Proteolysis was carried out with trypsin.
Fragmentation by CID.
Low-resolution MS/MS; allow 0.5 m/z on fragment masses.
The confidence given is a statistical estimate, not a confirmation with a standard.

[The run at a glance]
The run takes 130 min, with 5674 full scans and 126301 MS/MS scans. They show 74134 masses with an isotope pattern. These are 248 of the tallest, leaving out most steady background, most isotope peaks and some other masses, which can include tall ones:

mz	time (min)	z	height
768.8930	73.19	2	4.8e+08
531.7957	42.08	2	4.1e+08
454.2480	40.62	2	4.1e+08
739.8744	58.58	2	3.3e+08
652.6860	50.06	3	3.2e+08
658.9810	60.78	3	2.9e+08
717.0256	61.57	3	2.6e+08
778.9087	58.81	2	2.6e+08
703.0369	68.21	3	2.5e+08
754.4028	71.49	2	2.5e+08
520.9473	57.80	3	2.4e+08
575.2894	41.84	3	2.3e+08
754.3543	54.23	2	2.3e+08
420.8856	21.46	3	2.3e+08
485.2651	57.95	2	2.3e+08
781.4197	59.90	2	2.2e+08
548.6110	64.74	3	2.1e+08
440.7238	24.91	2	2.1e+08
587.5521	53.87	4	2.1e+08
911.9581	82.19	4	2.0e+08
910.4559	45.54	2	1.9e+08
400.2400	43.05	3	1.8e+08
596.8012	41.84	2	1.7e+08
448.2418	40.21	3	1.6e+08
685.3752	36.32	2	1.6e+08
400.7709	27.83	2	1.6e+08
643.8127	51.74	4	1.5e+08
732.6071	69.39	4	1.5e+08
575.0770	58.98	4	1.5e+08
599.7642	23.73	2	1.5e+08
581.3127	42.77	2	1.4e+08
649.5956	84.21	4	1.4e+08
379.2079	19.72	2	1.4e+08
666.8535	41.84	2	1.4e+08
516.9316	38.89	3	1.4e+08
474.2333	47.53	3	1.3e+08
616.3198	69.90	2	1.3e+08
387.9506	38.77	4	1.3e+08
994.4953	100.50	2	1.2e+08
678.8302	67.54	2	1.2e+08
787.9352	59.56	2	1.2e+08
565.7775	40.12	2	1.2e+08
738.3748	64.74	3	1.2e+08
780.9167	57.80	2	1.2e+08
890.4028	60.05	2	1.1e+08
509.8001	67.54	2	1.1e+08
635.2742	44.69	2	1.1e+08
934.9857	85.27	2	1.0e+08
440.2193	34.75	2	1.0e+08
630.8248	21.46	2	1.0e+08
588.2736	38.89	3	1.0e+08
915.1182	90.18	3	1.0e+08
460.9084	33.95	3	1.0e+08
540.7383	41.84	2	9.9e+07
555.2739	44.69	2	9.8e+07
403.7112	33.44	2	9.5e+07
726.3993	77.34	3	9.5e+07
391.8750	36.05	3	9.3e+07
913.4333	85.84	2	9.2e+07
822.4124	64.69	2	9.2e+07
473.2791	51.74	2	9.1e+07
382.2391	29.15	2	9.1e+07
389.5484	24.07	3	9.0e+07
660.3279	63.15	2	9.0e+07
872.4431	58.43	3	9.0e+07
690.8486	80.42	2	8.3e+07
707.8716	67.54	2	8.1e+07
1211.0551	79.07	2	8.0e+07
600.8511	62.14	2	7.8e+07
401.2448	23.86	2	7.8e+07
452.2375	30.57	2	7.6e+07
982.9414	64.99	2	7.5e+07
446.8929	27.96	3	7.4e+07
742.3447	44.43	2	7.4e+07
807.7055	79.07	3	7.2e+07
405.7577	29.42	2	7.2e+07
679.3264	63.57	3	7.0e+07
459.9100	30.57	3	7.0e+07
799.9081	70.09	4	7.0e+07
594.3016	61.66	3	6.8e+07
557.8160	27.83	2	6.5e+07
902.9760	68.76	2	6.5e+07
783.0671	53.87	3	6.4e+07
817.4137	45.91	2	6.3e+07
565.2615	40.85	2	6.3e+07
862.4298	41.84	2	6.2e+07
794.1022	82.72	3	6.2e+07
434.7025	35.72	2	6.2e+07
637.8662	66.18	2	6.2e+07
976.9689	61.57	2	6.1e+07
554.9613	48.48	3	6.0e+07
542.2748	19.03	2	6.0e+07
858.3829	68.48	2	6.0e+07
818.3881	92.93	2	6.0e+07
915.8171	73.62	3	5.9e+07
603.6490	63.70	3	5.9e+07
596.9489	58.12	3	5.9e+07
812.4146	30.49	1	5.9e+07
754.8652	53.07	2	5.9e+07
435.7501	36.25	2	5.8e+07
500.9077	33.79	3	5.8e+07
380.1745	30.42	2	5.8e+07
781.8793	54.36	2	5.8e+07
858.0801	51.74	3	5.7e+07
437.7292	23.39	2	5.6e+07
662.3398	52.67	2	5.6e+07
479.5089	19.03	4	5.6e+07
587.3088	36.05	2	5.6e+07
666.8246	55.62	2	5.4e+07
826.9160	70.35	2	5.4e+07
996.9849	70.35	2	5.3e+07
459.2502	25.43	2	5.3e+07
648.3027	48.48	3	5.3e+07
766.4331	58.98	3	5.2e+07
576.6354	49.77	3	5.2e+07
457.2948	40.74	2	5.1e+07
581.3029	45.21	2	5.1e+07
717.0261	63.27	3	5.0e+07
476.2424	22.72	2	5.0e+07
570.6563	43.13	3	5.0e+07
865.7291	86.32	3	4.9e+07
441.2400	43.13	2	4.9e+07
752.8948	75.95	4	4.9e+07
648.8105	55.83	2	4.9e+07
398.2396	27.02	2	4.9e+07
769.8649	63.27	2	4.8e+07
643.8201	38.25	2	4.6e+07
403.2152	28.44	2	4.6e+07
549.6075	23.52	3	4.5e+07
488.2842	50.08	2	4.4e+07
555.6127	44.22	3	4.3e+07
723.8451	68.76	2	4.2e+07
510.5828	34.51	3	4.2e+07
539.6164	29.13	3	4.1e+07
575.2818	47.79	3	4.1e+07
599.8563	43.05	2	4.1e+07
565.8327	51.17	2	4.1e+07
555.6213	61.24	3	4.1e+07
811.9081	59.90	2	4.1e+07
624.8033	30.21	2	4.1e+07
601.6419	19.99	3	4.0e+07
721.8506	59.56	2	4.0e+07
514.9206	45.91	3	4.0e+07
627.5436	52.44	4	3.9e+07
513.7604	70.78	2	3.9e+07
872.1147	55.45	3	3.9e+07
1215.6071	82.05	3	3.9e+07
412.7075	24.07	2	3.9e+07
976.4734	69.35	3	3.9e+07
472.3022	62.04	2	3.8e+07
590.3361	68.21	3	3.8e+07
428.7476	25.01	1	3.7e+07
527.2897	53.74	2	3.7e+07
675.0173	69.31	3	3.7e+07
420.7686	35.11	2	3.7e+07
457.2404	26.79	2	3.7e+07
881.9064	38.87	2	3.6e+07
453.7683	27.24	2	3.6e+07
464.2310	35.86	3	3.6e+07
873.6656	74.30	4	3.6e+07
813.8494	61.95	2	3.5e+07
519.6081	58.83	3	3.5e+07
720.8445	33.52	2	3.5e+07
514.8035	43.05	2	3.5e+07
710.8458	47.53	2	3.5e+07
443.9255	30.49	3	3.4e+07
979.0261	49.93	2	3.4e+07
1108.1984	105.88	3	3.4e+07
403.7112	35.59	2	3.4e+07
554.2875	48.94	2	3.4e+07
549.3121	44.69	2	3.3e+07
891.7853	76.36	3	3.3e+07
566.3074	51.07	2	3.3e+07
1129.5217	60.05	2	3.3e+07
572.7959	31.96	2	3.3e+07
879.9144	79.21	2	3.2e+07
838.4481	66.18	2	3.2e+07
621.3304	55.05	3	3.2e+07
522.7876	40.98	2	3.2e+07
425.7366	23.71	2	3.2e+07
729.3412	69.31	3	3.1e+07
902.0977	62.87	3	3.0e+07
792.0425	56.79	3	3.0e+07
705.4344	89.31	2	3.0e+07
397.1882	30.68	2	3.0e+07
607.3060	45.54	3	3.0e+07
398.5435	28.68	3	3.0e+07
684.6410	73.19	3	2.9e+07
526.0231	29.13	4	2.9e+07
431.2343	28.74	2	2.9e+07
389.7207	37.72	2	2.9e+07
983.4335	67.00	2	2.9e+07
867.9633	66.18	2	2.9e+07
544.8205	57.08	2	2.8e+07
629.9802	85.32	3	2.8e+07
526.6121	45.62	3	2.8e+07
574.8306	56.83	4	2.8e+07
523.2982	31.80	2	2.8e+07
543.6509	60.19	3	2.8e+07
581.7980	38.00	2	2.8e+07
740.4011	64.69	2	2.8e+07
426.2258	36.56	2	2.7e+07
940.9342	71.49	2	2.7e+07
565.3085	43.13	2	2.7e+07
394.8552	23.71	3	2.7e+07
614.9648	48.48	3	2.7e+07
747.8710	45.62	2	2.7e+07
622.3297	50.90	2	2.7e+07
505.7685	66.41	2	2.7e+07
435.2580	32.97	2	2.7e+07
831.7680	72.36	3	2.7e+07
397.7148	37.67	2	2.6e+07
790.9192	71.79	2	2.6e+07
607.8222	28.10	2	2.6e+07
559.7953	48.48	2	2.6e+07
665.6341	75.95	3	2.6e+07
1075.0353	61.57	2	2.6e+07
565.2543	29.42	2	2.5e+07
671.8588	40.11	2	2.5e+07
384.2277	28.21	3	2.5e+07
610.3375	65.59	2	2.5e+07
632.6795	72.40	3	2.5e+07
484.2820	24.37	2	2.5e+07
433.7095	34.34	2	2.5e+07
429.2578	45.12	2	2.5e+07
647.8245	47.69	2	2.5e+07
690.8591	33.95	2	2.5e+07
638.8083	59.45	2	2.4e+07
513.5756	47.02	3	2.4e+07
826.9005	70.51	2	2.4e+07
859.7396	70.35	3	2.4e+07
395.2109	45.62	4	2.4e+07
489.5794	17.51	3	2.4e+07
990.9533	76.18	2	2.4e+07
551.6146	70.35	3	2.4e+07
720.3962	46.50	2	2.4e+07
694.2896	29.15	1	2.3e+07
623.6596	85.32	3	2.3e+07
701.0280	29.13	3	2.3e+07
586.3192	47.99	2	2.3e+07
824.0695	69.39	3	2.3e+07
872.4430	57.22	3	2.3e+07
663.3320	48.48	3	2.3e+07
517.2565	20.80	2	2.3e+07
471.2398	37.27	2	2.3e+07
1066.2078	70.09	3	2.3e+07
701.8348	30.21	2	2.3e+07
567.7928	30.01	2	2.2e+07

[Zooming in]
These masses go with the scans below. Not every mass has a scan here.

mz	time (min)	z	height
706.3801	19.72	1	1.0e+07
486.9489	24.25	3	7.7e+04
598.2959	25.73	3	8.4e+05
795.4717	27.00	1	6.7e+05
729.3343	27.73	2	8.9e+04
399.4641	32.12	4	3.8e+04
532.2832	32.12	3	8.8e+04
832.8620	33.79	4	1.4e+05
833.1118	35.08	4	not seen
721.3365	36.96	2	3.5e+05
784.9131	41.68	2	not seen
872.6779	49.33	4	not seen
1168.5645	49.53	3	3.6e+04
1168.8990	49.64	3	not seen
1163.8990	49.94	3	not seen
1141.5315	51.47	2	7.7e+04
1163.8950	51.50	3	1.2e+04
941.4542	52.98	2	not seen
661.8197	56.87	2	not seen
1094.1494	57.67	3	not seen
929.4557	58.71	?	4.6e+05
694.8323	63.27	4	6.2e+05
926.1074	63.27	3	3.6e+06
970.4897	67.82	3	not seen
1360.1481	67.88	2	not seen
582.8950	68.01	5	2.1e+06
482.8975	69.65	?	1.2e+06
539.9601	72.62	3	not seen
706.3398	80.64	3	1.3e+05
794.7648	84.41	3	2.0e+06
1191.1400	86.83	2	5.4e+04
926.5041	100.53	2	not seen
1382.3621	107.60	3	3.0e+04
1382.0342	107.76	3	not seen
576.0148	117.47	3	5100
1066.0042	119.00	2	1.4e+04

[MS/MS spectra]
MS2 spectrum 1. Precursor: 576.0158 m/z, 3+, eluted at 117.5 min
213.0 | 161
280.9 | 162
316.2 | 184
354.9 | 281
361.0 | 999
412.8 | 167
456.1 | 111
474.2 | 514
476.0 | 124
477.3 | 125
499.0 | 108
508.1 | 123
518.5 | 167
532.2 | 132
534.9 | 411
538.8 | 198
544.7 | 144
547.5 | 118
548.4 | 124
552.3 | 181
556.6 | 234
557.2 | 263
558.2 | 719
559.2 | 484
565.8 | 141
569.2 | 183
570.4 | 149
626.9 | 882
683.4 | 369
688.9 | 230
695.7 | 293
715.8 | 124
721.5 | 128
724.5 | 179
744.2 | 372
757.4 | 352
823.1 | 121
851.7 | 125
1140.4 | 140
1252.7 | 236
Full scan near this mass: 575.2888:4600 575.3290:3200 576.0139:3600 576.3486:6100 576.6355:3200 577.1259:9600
First choice: LVALTLLGACLALIGER, probability 90%
Peaks accounted for: 361.0 [y3] | 474.2 [y4] | 558.2 [y11(2+)] | 757.4 [y15(2+)] | 213.0 [b2] | 724.5 [b7] | 534.9 [b11(2+)] | 1252.7 [b13] | 626.9 [b13(2+)] | 683.4 [b14(2+)] | 456.1 [y4-H2O]

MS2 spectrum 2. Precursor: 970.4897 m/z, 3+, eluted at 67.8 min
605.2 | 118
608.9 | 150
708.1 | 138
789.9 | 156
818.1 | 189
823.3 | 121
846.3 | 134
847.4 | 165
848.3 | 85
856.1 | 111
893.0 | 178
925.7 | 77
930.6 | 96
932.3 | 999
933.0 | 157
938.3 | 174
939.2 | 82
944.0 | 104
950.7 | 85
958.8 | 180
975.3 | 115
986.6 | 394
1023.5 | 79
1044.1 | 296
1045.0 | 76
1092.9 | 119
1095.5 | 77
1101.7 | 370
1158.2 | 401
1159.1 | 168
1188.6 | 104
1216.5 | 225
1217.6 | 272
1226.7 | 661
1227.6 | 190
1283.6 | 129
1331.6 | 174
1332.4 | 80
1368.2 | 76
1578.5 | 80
First choice: DTQLHLDDALRGQDDLKEQLAMVER, probability 50% / DTQLHLDDAIRGQDDLKEQLAMVER, probability 50%
Fragments explained for the leading candidate: 605.2 [y5] | 846.3 [y7] | 975.3 [y8] | 1216.5 [y10] | 608.9 [y10(2+)] | 1331.6 [y11] | 950.7 [y16(2+)] | 986.6 [y17(2+)] | 1044.1 [y18(2+)] | 1101.7 [y19(2+)] | 1158.2 [y20(2+)] | 1226.7 [y21(2+)] | 818.1 [y21(3+)] | 1283.6 [y22(2+)] | 932.3 [y24(3+)] | 823.3 [b7] | 938.3 [b8] | 1578.5 [b14] | 789.9 [b14(2+)] | 847.4 [b15(2+)] | 1188.6 [b21(2+)] | 1368.2 [b24(2+)] | 1217.6 [y21-H2O(2+)] | 958.8 [b17-H2O(2+)] | 1023.5 [b18-H2O(2+)] | 939.2 [b8 13C] | 1332.4 [y11 13C]

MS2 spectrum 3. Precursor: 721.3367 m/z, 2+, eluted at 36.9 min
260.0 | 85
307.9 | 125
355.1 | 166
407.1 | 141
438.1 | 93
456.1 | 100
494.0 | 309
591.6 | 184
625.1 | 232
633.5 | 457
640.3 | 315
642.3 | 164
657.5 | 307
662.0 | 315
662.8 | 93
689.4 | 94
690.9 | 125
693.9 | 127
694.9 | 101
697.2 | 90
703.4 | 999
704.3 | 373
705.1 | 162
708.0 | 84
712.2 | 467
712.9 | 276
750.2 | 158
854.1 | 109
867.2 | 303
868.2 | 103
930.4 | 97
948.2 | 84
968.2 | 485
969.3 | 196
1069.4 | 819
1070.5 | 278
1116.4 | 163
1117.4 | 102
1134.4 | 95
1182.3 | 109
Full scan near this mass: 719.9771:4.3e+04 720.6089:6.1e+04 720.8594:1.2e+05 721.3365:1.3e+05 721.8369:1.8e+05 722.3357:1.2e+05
First choice: no reliable match

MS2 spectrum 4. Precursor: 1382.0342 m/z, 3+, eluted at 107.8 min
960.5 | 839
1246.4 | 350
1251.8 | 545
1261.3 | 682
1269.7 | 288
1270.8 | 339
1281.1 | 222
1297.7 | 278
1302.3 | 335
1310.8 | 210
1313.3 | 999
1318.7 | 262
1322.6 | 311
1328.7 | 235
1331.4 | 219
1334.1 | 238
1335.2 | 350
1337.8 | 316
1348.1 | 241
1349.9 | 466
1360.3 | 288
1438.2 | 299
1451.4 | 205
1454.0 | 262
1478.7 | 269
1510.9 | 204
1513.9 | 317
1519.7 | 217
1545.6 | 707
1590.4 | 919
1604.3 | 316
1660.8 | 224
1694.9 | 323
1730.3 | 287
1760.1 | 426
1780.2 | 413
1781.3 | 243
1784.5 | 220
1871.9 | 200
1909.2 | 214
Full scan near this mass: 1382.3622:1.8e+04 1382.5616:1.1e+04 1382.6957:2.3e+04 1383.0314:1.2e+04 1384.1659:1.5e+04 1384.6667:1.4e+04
First choice: NPFLITDEVVDYISGGGFSNVFPRPPYQEEAVAQFLK, probability 60% / something unlisted, probability 40%
Peaks accounted for: 960.5 [y16(2+)] | 1269.7 [y23(2+)] | 1451.4 [y26(2+)] | 1730.3 [y31(2+)] | 1780.2 [y32(2+)] | 1313.3 [y24(2+) or b24(2+)] | 1519.7 [b13 or y13]

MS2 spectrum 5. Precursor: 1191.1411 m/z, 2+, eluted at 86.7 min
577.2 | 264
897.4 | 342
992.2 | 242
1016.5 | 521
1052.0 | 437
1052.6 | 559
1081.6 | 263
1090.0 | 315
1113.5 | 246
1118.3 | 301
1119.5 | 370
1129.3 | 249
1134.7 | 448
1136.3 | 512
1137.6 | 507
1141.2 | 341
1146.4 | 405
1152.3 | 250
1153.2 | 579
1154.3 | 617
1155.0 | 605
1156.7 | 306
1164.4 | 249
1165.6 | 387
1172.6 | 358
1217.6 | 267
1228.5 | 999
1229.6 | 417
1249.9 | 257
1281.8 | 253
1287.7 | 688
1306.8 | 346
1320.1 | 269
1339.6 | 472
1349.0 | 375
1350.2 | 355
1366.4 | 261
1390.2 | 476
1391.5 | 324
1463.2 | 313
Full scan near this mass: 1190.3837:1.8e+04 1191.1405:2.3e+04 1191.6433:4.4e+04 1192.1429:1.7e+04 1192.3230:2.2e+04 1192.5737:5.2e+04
First choice: YN[+0.9840]TFGEALKQPDGIAVVGIFLK, probability 30% / something unlisted, probability 70%
Peaks accounted for: 577.2 [y5] | 1016.5 [y10] | 1228.5 [y12] | 1052.0 [y20(2+)] | 897.4 [b8] | 1153.2 [b10] | 1113.5 [y11-H2O] | 1136.3 [b10-NH3] | 1229.6 [y12 13C]

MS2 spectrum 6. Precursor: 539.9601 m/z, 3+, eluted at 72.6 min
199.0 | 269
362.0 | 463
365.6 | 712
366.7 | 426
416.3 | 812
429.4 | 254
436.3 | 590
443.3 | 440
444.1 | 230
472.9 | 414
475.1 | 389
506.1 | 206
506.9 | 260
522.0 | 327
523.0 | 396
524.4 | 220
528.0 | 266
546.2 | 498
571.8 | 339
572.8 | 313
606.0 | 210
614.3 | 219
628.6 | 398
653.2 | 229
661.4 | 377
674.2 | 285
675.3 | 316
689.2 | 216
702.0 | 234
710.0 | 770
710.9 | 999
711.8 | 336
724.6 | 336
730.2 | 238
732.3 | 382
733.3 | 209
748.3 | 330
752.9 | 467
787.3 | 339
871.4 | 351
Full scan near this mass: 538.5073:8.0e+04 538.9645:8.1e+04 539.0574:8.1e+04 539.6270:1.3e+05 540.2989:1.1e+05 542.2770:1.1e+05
First choice: unidentified

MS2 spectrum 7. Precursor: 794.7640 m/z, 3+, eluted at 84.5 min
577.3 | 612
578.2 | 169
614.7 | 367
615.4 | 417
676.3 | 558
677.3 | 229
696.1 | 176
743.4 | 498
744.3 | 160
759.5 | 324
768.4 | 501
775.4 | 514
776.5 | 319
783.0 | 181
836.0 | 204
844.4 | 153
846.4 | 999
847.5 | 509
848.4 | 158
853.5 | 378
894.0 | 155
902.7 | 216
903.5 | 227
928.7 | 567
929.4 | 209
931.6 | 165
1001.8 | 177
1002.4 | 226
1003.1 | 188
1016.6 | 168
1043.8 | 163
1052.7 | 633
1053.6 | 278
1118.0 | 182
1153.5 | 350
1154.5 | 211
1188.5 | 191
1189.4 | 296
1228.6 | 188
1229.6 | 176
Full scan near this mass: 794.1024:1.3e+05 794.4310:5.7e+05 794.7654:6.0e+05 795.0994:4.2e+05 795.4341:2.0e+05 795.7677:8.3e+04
First choice: YNTFGEALKQ[+0.9840]PDGIAVVGIFLK via the M+1 peak, probability 90%
Peaks accounted for: 577.3 [y5] | 676.3 [y6] | 775.4 [y7] | 846.4 [y8] | 1016.6 [y10] | 1228.6 [y12] | 614.7 [y12(2+)] | 743.4 [y14(2+)] | 836.0 [y16(2+)] | 928.7 [y18(2+)] | 1002.4 [y19(2+)] | 1052.7 [y20(2+)] | 1153.5 [b10] | 768.4 [b14(2+)] | 853.5 [b16(2+)] | 902.7 [b17(2+)] | 931.6 [b18(2+)] | 1118.0 [b21(2+)] | 844.4 [b16-H2O(2+)] | 894.0 [b17-H2O(2+)] | 578.2 [y5 13C] | 677.3 [y6 13C] | 776.5 [y7 13C] | 847.5 [y8 13C] | 1154.5 [b10 13C] | 1229.6 [y12 13C]

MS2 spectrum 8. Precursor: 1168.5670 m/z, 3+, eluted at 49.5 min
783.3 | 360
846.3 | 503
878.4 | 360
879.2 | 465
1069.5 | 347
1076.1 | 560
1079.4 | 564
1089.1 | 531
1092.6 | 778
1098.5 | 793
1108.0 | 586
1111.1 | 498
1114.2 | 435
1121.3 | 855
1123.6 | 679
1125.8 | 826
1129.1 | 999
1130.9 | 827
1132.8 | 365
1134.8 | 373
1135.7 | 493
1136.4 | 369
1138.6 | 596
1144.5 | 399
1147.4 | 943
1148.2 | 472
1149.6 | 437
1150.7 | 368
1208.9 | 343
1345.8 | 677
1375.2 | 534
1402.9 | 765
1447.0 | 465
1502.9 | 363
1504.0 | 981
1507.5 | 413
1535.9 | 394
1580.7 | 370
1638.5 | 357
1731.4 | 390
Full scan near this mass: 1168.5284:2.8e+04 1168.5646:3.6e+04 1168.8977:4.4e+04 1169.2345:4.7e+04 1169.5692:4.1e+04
First choice: IPSTVDSNYQQSSVNQPVNAM[+15.9949]SSQAANARPTPK, probability 90%
Peaks accounted for: 783.3 [y7] | 878.4 [y17(2+)] | 1092.6 [y21(2+)] | 1136.4 [y22(2+)] | 1345.8 [y25(2+)] | 1402.9 [y26(2+)] | 1504.0 [y28(2+)] | 1580.7 [b30(2+)]

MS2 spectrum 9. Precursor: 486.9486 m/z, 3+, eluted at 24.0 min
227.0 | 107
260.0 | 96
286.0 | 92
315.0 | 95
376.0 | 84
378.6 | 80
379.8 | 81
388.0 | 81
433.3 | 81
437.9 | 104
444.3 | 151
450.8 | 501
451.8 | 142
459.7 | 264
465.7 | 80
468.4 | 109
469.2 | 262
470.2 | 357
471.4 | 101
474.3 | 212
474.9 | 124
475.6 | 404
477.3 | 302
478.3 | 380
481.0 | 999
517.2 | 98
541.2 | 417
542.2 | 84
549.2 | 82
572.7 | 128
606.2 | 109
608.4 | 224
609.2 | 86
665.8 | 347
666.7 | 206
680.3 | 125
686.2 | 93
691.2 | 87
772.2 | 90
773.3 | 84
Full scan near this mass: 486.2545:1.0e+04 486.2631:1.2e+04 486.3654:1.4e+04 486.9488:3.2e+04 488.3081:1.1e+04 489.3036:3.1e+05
First choice: KPEAPPAKVPEAPK, probability 99%
Peaks accounted for: 315.0 [y3] | 444.3 [y4] | 541.2 [y5] | 469.2 [y9(2+)] | 517.2 [y10(2+)] | 665.8 [y13(2+)] | 691.2 [b7] | 450.8 [b9-H2O(2+)] | 459.7 [b9(2+) or y9-H2O(2+)] | 608.4 [b12(2+) or y12-H2O(2+)] | 481.0 [parent-H2O(3+)] | 542.2 [y5 13C]

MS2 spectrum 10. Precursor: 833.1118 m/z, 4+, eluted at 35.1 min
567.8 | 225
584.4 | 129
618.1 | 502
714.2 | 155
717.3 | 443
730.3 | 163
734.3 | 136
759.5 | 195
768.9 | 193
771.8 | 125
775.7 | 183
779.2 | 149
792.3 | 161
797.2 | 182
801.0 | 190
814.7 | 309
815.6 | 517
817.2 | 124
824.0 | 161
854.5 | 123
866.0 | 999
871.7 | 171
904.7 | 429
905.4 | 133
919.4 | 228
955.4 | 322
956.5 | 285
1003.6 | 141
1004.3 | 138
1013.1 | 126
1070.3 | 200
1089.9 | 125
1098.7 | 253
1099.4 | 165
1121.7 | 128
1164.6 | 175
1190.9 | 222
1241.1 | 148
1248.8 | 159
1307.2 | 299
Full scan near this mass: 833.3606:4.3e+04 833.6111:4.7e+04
First choice: HAEQN[+0.9840]GPVDGQGDNPGSQAAEHGADTAVPSDGDK, probability 55% / HAEQNGPVDGQGDN[+0.9840]PGSQAAEHGADTAVPSDGDK, probability 15% / HAEQ[+0.9840]NGPVDGQGDNPGSQAAEHGADTAVPSDGDK, probability 5% / HAEQNGPVDGQ[+0.9840]GDNPGSQAAEHGADTAVPSDGDK, probability 5% / something unlisted, probability 20%
Fragments explained for the leading candidate: 618.1 [y6] | 717.3 [y7] | 1004.3 [y10] | 955.4 [y20(2+)] | 1070.3 [y22(2+)] | 1098.7 [y23(2+)] | 1190.9 [y25(2+)] | 1248.8 [y26(2+)] | 866.0 [y27(3+)] | 567.8 [b11(2+)] | 759.5 [b15(2+)] | 1099.4 [b22(2+)] | 814.7 [b25(3+)] | 1307.2 [b27(2+)] | 904.7 [b28(3+)]

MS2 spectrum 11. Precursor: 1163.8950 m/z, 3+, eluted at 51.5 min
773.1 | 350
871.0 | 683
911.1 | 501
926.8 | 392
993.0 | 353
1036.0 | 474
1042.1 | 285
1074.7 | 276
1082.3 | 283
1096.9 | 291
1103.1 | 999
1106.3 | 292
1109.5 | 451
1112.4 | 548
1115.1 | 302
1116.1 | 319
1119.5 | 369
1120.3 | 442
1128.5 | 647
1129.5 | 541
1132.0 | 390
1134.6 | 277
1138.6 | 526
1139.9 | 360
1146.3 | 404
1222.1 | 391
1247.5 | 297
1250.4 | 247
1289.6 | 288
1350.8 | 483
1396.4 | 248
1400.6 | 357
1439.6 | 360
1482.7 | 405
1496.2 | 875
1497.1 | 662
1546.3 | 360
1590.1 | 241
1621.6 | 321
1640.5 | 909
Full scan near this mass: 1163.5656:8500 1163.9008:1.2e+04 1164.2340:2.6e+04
First choice: IPSTVDSNYQQSSVNQPVNAMSSQAAN[+0.9840]ARPTPK via the M+1 peak, probability 15% / IPSTVDSN[+0.9840]YQQSSVNQPVNAMSSQAAN[+0.9840]ARPTPK, probability 5% / IPSTVDSN[+0.9840]YQQSSVNQPVN[+0.9840]AMSSQAANARPTPK, probability 5% / something unlisted, probability 75%
Fragments explained for the leading candidate: 773.1 [y15(2+)] | 871.0 [y17(2+)] | 1128.5 [y22(2+)] | 1496.2 [y28(2+)] | 1247.5 [y24-H2O(2+)]

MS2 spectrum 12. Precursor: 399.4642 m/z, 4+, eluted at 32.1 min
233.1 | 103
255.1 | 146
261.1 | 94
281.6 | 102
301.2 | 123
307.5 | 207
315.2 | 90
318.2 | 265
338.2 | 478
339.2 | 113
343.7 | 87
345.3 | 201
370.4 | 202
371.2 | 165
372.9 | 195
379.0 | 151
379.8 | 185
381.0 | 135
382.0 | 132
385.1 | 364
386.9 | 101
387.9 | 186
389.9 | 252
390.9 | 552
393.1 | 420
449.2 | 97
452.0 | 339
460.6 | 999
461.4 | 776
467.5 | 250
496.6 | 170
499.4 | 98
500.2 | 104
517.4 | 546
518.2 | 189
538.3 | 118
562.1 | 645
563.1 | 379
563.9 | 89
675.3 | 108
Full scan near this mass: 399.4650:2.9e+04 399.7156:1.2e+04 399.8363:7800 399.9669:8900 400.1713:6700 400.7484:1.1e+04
First choice: REYLLQYNDPKR, probability 85% / something unlisted, probability 15%
Peaks accounted for: 460.6 [y7(2+)] | 517.4 [y8(2+)] | 449.2 [b3] | 562.1 [b4] | 281.6 [b4(2+)] | 675.3 [b5] | 338.2 [b5(2+)]

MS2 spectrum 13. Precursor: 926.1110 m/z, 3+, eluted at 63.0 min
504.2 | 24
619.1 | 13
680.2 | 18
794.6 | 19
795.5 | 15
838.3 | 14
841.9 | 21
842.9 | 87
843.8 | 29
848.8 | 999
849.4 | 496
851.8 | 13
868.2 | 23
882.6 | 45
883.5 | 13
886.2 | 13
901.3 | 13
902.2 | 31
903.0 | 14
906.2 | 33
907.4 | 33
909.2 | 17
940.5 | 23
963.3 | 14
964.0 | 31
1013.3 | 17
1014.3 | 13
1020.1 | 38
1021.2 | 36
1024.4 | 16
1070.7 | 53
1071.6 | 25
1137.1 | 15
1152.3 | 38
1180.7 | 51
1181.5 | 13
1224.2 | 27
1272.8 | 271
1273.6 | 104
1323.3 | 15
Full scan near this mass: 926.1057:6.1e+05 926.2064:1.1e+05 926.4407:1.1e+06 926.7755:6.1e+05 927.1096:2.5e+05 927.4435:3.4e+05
First choice: MTPSGYTLDQC[+57.0215]IQTGVDNPGHPFIK, probability 99%
Peaks accounted for: 504.2 [y4] | 841.9 [y15(2+)] | 906.2 [y16(2+)] | 1020.1 [y18(2+)] | 1070.7 [y19(2+)] | 1152.3 [y20(2+)] | 1224.2 [y22(2+)] | 1272.8 [y23(2+)] | 848.8 [y23(3+)] | 882.6 [y24(3+)] | 842.9 [y23-H2O(3+)]

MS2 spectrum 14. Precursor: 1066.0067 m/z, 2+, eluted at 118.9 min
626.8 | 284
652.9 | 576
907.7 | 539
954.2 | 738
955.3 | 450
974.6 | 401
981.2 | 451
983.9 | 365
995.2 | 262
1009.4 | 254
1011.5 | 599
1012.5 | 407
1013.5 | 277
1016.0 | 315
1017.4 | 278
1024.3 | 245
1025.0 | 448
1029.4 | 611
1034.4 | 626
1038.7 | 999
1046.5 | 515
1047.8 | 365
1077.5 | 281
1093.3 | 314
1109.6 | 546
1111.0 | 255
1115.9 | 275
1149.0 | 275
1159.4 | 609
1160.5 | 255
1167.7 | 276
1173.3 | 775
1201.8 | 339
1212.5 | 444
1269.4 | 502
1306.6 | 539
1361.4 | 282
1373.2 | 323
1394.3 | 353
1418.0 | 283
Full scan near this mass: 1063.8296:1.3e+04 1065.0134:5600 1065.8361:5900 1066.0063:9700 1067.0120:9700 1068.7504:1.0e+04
First choice: DTYETNTFFFLVFDLMK, probability 90%
Peaks accounted for: 1159.4 [y9] | 1306.6 [y10] | 1361.4 [b11-H2O] | 1160.5 [y9 13C]

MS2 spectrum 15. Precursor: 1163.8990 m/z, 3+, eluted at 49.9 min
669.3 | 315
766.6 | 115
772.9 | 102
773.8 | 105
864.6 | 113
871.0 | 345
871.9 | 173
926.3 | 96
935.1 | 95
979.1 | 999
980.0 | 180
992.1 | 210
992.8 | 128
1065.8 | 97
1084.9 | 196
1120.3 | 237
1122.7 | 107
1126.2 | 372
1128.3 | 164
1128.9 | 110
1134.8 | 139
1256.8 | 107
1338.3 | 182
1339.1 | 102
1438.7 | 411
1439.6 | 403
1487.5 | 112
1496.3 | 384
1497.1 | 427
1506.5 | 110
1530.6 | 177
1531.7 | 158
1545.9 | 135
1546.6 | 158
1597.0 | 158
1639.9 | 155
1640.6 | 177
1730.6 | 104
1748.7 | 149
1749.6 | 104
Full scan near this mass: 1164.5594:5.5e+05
First choice: IPSTVDSNYQQSSVNQPVNAMSSQAAN[+0.9840]ARPTPK via the M+1 peak, probability 90%
Peaks accounted for: 669.3 [y6] | 772.9 [y15(2+)] | 871.0 [y17(2+)] | 935.1 [y18(2+)] | 992.1 [y19(2+)] | 1084.9 [y21(2+)] | 1128.9 [y22(2+)] | 1256.8 [y24(2+)] | 1338.3 [y25(2+)] | 1438.7 [y27(2+)] | 1496.3 [y28(2+)] | 1545.9 [y29(2+)] | 1639.9 [y31(2+)] | 1126.2 [y32(3+)] | 1506.5 [b14] | 1748.7 [b16] | 1065.8 [b20(2+)] | 1749.6 [b16 13C]

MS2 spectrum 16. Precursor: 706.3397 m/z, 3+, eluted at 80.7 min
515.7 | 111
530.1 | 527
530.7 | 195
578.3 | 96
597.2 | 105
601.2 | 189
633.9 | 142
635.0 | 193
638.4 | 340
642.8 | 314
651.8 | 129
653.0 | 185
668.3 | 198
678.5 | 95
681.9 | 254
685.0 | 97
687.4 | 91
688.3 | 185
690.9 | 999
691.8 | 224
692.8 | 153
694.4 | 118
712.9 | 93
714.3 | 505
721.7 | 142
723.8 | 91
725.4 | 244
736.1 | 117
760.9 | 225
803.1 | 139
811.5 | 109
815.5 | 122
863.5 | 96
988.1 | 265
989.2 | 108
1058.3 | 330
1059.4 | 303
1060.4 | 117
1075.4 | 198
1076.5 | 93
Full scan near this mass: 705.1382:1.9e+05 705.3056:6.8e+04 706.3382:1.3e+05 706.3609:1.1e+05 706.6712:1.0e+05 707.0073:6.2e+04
First choice: AAEEFHPYIPFFATFDSK, probability 90%
Peaks accounted for: 597.2 [y5] | 815.5 [y7] | 988.1 [y16(2+)] | 1058.3 [b9] | 651.8 [b11(2+)] | 725.4 [b12(2+)] | 760.9 [b13(2+)] | 811.5 [b14(2+)] | 642.8 [b11-H2O(2+)] | 530.1 [y9(2+) or b9(2+)] | 668.3 [y6 or y11(2+)]

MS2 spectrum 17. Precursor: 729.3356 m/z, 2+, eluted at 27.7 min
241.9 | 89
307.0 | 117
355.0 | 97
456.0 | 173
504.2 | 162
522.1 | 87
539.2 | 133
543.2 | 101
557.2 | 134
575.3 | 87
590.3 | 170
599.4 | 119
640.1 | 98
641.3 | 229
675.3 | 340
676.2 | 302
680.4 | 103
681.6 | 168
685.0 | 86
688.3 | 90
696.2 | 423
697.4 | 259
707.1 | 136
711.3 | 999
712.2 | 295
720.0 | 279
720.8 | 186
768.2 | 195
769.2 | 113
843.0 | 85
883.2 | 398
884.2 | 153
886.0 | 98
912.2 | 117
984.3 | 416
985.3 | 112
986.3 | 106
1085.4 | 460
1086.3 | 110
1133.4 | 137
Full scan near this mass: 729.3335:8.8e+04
First choice: TGTLTTN[+0.9840]QM[+15.9949]SVC[+57.0215]K, probability 70% / TGTLTTNQ[+0.9840]M[+15.9949]SVC[+57.0215]K, probability 25%
Fragments explained for the leading candidate: 307.0 [y2] | 640.1 [y5] | 768.2 [y6] | 883.2 [y7] | 984.3 [y8] | 1085.4 [y9] | 543.2 [y9(2+)] | 575.3 [b6] | 241.9 [b3-H2O] | 557.2 [b6-H2O] | 1133.4 [b11-H2O] | 769.2 [y6 13C] | 884.2 [y7 13C] | 985.3 [y8 13C] | 1086.3 [y9 13C]

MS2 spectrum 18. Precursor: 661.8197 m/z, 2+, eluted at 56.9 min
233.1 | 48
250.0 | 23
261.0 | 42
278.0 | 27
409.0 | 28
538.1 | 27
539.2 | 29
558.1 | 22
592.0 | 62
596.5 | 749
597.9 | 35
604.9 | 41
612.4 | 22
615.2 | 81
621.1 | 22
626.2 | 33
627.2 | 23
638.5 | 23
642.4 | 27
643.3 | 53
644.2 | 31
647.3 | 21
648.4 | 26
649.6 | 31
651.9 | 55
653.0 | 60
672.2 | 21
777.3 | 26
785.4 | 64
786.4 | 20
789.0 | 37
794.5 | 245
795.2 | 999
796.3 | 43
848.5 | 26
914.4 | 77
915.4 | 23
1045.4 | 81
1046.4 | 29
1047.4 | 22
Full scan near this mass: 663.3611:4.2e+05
First choice: NYMEGLPELEK, probability 99%
Peaks accounted for: 615.2 [y5] | 785.4 [y7] | 914.4 [y8] | 1045.4 [y9] | 278.0 [b2] | 409.0 [b3] | 538.1 [b4] | 261.0 [b2-NH3] | 250.0 [a2] | 786.4 [y7 13C] | 915.4 [y8 13C] | 1046.4 [y9 13C]

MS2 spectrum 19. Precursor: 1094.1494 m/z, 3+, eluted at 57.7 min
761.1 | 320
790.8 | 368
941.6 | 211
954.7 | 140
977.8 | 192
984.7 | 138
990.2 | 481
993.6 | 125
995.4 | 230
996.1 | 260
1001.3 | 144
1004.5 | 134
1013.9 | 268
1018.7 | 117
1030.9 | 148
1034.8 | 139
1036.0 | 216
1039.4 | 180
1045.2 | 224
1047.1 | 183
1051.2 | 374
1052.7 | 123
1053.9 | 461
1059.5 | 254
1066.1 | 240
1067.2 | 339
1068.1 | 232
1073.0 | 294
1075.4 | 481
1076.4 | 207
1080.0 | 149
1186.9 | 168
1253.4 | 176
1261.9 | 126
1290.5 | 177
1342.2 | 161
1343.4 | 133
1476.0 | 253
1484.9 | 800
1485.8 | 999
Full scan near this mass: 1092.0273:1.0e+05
First choice: QLAPGMVQQMQSVC[+57.0215]SDC[+57.0215]N[+0.9840]GEGEVINEKDR, probability 50% / something unlisted, probability 50%
Peaks accounted for: 1059.5 [y9] | 761.1 [y13(2+)] | 1342.2 [y23(2+)] | 1484.9 [y26(2+)] | 990.2 [y26(3+)] | 1013.9 [y27(3+)] | 1018.7 [b18(2+)] | 1047.1 [b19(2+)]

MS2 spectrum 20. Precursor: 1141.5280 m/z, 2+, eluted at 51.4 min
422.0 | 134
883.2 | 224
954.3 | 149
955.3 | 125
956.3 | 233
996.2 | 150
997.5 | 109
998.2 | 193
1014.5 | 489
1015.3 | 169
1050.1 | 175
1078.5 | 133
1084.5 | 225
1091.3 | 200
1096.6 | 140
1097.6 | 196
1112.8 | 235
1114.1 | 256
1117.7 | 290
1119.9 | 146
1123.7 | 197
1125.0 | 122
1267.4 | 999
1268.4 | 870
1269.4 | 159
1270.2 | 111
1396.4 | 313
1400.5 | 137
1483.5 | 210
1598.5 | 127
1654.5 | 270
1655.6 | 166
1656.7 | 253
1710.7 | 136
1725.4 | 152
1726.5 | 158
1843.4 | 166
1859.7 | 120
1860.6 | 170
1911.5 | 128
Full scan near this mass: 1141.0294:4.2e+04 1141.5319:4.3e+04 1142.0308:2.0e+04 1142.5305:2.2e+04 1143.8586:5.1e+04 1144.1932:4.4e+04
First choice: VTAVNAAGNSEPSEASNFISC[+57.0215]R via the M+1 peak, probability 80% / VTAVNAAGN[+0.9840]SEPSEASNFISC[+57.0215]R, probability 10% / something unlisted, probability 10%
Fragments explained for the leading candidate: 422.0 [y3] | 883.2 [y7] | 954.3 [y8] | 1267.4 [y11] | 1396.4 [y12] | 1483.5 [y13] | 1654.5 [y15] | 1725.4 [y16] | 956.3 [y18(2+)] | 1091.3 [y21(2+)] | 1014.5 [b11] | 1859.7 [b19] | 996.2 [b11-H2O or y19-H2O(2+)] | 1015.3 [b11 13C] | 1268.4 [y11 13C] | 1655.6 [y15 13C] | 1726.5 [y16 13C] | 1860.6 [b19 13C]

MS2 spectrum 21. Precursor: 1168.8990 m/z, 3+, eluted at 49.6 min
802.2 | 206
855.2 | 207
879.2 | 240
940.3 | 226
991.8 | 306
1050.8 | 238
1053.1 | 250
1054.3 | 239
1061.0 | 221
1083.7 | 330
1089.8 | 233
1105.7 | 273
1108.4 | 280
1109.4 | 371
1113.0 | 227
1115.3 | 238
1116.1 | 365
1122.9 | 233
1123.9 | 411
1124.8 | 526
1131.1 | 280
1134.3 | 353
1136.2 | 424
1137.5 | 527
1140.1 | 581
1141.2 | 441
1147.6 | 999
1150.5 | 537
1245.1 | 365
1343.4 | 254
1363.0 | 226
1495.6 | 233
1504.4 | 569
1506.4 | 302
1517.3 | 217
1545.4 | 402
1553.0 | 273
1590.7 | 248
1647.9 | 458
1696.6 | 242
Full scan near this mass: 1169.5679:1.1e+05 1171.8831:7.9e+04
First choice: IPSTVDSNYQQSSVNQPVNAM[+15.9949]SSQAAN[+0.9840]ARPTPK, probability 10% / IPSTVDSNYQQSSVNQPVNAM[+15.9949]SSQAANARPTPK via the M+1 peak, probability 10% / IPSTVDSNYQQSSVNQPVNAM[+15.9949]SSQ[+0.9840]AANARPTPK, probability 5% / IPSTVDSNYQQSSVNQPVN[+0.9840]AM[+15.9949]SSQAANARPTPK, probability 5% / something unlisted, probability 70%
Fragments explained for the leading candidate: 855.2 [y8] | 879.2 [y17(2+)] | 1136.2 [y22(2+)] | 1504.4 [y28(2+)] | 1647.9 [y31(2+)] | 1696.6 [y32(2+)] | 1131.1 [y32(3+)] | 1506.4 [b14] | 1495.6 [y28-NH3(2+) or y28-H2O(2+)]

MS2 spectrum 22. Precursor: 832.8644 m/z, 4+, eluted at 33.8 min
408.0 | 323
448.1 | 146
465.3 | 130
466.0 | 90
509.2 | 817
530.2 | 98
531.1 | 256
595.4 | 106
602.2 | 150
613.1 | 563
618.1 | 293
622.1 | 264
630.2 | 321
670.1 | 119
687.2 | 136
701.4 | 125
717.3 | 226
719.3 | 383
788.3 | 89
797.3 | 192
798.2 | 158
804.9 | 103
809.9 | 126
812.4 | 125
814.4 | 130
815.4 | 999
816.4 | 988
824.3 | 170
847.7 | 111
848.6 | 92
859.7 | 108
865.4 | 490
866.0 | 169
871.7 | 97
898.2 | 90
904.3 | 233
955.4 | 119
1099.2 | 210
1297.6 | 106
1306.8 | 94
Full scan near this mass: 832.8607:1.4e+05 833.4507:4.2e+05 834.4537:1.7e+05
First choice: HAEQNGPVDGQGDNPGSQAAEHGADTAVPSDGDK, probability 90%
Peaks accounted for: 618.1 [y6] | 717.3 [y7] | 788.3 [y8] | 1099.2 [b22(2+)] | 814.4 [b25(3+)] | 1306.8 [b27(2+)] | 871.7 [b27(3+)] | 448.1 [b4-H2O] | 815.4 [b8-H2O] | 955.4 [y20(2+) or y30(3+)]

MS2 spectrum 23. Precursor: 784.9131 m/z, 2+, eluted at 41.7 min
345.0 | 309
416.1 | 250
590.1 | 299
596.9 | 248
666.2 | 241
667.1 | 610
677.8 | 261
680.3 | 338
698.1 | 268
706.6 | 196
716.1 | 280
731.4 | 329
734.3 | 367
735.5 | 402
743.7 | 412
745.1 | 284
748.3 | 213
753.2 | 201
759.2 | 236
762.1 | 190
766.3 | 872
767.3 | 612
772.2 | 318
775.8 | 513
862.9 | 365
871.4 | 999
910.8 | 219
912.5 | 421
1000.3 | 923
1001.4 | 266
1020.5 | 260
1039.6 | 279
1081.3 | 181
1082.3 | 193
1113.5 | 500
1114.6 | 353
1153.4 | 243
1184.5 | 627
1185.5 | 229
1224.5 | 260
First choice: TPGEALESPATVAPTK, probability 90%
Peaks accounted for: 345.0 [y3] | 416.1 [y4] | 871.4 [y9] | 1000.3 [y10] | 1113.5 [y11] | 1184.5 [y12] | 734.3 [y15(2+)] | 698.1 [b7] | 1153.4 [b12] | 1224.5 [b13] | 775.8 [parent-H2O(2+)] | 1001.4 [y10 13C] | 1114.6 [y11 13C] | 1185.5 [y12 13C]

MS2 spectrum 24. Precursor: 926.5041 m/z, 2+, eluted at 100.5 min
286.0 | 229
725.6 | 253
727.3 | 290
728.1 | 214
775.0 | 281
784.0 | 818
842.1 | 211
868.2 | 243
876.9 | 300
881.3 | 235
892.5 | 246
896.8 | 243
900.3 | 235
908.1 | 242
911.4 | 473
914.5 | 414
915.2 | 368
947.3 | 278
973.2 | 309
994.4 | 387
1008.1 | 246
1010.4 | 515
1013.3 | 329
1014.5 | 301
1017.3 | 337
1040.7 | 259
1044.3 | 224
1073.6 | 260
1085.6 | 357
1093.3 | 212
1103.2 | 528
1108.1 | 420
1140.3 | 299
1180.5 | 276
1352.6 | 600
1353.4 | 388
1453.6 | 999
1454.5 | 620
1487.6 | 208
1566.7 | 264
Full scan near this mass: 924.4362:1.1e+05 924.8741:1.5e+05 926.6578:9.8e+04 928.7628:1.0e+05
First choice: VWITN[+0.9840]GGLANIFTVFAK, probability 95%
Peaks accounted for: 1010.4 [y9] | 1180.5 [y11] | 1352.6 [y13] | 1453.6 [y14] | 727.3 [y14(2+)] | 1566.7 [y15] | 784.0 [y15(2+)] | 876.9 [y16(2+)] | 286.0 [b2] | 1140.3 [b11] | 1487.6 [b14] | 775.0 [y15-H2O(2+)] | 1454.5 [y14 13C]

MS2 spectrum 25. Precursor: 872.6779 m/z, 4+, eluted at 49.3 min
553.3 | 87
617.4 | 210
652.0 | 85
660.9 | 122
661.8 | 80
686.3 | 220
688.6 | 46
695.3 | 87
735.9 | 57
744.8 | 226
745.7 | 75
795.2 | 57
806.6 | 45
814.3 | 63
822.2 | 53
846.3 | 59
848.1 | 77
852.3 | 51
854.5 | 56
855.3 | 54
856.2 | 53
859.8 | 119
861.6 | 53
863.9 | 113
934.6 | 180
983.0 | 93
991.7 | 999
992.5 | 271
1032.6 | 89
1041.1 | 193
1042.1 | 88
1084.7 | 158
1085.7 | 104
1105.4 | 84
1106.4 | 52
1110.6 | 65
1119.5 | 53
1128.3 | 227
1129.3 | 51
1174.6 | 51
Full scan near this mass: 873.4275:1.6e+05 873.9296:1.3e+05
First choice: IPSTVDSNYQQSSVNQPVNAMSSQAANARPTPK, probability 90%
Peaks accounted for: 854.5 [y8] | 822.2 [y16(2+)] | 934.6 [y18(2+)] | 991.7 [y19(2+)] | 1041.1 [y20(2+)] | 1084.7 [y21(2+)] | 1128.3 [y22(2+)] | 814.3 [b8] | 1105.4 [b10] | 553.3 [b10(2+)] | 1174.6 [b22(2+)] | 861.6 [y17-H2O(2+)] | 617.4 [b11(2+) or y18-H2O(3+)] | 1106.4 [b10 13C]

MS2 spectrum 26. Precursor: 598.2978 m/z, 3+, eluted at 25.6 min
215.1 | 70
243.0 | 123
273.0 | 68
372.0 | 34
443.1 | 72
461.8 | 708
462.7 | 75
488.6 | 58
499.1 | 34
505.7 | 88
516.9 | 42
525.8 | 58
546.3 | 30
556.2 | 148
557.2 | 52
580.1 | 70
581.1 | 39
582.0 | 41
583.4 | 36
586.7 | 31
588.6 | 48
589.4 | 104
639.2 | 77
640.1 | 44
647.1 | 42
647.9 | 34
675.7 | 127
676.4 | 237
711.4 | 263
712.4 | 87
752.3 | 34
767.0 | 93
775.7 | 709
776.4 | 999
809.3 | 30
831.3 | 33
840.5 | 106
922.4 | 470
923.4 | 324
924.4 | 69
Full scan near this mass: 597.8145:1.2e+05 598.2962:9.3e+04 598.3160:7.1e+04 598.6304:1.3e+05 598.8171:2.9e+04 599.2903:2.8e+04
First choice: LEEAGGATSAQIEM[+15.9949]NKK, probability 90%
Peaks accounted for: 583.4 [y10(2+)] | 675.7 [y13(2+)] | 711.4 [y14(2+)] | 775.7 [y15(2+)] | 840.5 [y16(2+)] | 243.0 [b2] | 372.0 [b3] | 443.1 [b4] | 767.0 [y15-H2O(2+)] | 499.1 [b11-H2O(2+)] | 215.1 [a2] | 556.2 [b12-H2O(2+) or b12-NH3(2+)]

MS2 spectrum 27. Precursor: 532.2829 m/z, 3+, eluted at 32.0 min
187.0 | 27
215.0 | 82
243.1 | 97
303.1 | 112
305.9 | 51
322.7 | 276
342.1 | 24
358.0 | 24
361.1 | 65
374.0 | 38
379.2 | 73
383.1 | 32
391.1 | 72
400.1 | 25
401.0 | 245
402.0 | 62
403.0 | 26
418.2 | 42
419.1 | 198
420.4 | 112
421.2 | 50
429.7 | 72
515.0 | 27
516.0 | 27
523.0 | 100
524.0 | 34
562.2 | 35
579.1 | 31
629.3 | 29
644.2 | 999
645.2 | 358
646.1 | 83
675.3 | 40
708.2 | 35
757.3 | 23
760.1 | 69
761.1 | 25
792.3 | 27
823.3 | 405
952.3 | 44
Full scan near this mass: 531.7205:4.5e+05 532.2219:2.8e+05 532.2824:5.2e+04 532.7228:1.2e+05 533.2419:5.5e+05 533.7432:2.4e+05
First choice: REYLLQYNDPKR, probability 90%
Peaks accounted for: 303.1 [y2] | 400.1 [y3] | 629.3 [y5] | 792.3 [y6] | 562.2 [b4] | 675.3 [b5]

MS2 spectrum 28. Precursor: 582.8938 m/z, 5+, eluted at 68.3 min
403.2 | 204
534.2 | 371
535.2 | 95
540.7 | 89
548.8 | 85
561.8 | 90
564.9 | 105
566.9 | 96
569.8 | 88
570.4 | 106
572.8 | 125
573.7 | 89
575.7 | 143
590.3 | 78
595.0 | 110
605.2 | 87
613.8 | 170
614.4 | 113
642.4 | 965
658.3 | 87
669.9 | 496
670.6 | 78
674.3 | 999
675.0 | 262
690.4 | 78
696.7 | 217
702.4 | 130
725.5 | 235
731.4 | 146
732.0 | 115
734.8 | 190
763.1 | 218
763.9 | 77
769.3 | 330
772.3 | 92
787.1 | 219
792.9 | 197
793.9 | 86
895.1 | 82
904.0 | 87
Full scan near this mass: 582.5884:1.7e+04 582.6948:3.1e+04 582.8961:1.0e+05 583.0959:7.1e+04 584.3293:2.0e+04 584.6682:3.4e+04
First choice: DTQLHLDDALRGQDDLKEQLAMVER via the M+1 peak, probability 70% / something unlisted, probability 30%
Peaks accounted for: 403.2 [y3] | 534.2 [y4] | 605.2 [y5] | 734.8 [y19(3+)] | 561.8 [b10(2+)] | 904.0 [b16(2+)] | 769.3 [b20(3+)] | 535.2 [y4 13C]

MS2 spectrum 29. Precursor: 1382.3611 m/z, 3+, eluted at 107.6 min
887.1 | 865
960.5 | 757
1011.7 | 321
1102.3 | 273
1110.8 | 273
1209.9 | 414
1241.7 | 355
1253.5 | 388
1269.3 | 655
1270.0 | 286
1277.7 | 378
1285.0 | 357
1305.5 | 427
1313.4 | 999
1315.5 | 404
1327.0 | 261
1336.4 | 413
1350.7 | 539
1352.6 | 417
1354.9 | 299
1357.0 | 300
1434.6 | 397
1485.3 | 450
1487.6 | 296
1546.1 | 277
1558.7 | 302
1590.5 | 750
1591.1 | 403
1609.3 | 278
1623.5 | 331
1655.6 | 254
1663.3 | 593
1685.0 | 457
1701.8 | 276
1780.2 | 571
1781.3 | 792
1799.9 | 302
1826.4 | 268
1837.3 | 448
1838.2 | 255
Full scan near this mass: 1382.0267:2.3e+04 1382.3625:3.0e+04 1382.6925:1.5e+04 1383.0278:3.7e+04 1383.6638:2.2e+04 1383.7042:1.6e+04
First choice: NPFLITDEVVDYISGGGFSNVFPRPPYQEEAVAQFLK via the M+1 peak, probability 55% / NPFLITDEVVDYISGGGFSN[+0.9840]VFPRPPYQEEAVAQFLK, probability 25% / something unlisted, probability 20%
Fragments explained for the leading candidate: 887.1 [y15(2+)] | 960.5 [y16(2+)] | 1110.8 [y19(2+)] | 1270.0 [y23(2+)] | 1558.7 [y28(2+)] | 1780.2 [y32(2+)] | 1837.3 [y33(2+)] | 1685.0 [b30(2+)] | 1313.4 [y24(2+) or b24(2+)]

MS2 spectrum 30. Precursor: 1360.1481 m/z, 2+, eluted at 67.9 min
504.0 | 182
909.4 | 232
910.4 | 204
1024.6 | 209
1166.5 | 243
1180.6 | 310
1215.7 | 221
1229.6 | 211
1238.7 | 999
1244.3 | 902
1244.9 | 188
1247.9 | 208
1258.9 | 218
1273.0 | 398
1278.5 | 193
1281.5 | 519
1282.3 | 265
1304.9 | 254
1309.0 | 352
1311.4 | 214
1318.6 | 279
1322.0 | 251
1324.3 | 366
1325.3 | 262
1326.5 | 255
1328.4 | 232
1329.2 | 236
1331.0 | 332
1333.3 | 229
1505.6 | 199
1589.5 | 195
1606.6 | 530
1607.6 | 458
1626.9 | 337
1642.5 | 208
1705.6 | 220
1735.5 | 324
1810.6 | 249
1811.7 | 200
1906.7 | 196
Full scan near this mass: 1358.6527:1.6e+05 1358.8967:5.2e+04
First choice: MTPSGYTLDQCIQTGVDNPGHPFIK, probability 90%
Peaks accounted for: 504.0 [y4] | 909.4 [y8] | 1024.6 [y9] | 1180.6 [y11] | 1281.5 [y12] | 1244.3 [y23(2+)] | 1810.6 [b17] | 1505.6 [y14-NH3] | 1906.7 [b18-H2O] | 1282.3 [y12 13C] | 1811.7 [b17 13C]

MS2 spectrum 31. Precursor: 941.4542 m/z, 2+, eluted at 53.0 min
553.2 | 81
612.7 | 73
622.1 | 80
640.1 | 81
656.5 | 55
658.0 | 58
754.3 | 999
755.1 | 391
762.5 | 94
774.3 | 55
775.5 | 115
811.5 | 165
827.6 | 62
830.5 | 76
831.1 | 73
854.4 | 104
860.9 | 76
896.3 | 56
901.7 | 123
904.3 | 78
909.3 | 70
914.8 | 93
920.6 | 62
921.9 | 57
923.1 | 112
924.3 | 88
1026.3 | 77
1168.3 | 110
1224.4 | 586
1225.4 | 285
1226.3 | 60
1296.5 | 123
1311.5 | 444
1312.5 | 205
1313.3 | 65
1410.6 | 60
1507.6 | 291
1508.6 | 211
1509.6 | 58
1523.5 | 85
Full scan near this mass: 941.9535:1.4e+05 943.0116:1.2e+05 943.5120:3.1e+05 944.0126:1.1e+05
First choice: SSSLPVSPTSPMSQYASR, probability 90%
Peaks accounted for: 1026.3 [y9] | 1224.4 [y11] | 612.7 [y11(2+)] | 1311.5 [y12] | 1410.6 [y13] | 1507.6 [y14] | 754.3 [y14(2+)] | 854.4 [y16(2+)] | 755.1 [b8] | 553.2 [b6-H2O] | 640.1 [b7-H2O] | 1225.4 [y11 13C] | 1312.5 [y12 13C] | 1508.6 [y14 13C]

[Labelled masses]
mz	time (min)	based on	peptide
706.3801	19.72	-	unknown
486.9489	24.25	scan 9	KPEAPPAKVPEAPK
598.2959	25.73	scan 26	LEEAGGATSAQIEM[+15.9949]NKK
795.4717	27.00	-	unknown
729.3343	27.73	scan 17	TGTLTTN[+0.9840]QM[+15.9949]SVC[+57.0215]K (site uncertain)
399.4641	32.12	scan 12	REYLLQYNDPKR
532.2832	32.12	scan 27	REYLLQYNDPKR
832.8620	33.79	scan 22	HAEQNGPVDGQGDNPGSQAAEHGADTAVPSDGDK
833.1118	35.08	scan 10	HAEQN[+0.9840]GPVDGQGDNPGSQAAEHGADTAVPSDGDK (uncertain)
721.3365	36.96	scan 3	unknown
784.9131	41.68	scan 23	TPGEALESPATVAPTK
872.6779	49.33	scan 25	IPSTVDSNYQQSSVNQPVNAMSSQAANARPTPK
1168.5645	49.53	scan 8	IPSTVDSNYQQSSVNQPVNAM[+15.9949]SSQAANARPTPK
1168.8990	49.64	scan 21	IPSTVDSNYQQSSVNQPVNAM[+15.9949]SSQAAN[+0.9840]ARPTPK (only a guess)
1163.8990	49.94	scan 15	IPSTVDSNYQQSSVNQPVNAMSSQAAN[+0.9840]ARPTPK via the M+1 peak
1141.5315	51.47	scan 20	VTAVNAAGNSEPSEASNFISC[+57.0215]R via the M+1 peak (modification uncertain)
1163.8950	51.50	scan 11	IPSTVDSNYQQSSVNQPVNAMSSQAAN[+0.9840]ARPTPK via the M+1 peak (only a guess)
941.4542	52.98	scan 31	SSSLPVSPTSPMSQYASR
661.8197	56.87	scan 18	NYMEGLPELEK
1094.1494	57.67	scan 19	QLAPGMVQQMQSVC[+57.0215]SDC[+57.0215]N[+0.9840]GEGEVINEKDR (only a guess)
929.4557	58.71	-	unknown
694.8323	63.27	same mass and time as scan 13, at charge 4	MTPSGYTLDQC[+57.0215]IQTGVDNPGHPFIK
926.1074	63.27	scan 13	MTPSGYTLDQC[+57.0215]IQTGVDNPGHPFIK
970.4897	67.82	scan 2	DTQLHLDDALRGQDDLKEQLAMVER (I or L uncertain)
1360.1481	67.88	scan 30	MTPSGYTLDQCIQTGVDNPGHPFIK
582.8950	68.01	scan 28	DTQLHLDDALRGQDDLKEQLAMVER via the M+1 peak (uncertain)
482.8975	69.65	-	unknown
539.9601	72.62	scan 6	unknown
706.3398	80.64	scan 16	AAEEFHPYIPFFATFDSK
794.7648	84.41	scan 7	YNTFGEALKQ[+0.9840]PDGIAVVGIFLK via the M+1 peak
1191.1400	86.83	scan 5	YN[+0.9840]TFGEALKQPDGIAVVGIFLK (only a guess)
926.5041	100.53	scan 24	VWITN[+0.9840]GGLANIFTVFAK
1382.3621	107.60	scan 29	NPFLITDEVVDYISGGGFSNVFPRPPYQEEAVAQFLK via the M+1 peak (uncertain)
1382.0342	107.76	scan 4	NPFLITDEVVDYISGGGFSNVFPRPPYQEEAVAQFLK (uncertain)
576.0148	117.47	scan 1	LVALTLLGACLALIGER
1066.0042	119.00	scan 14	DTYETNTFFFLVFDLMK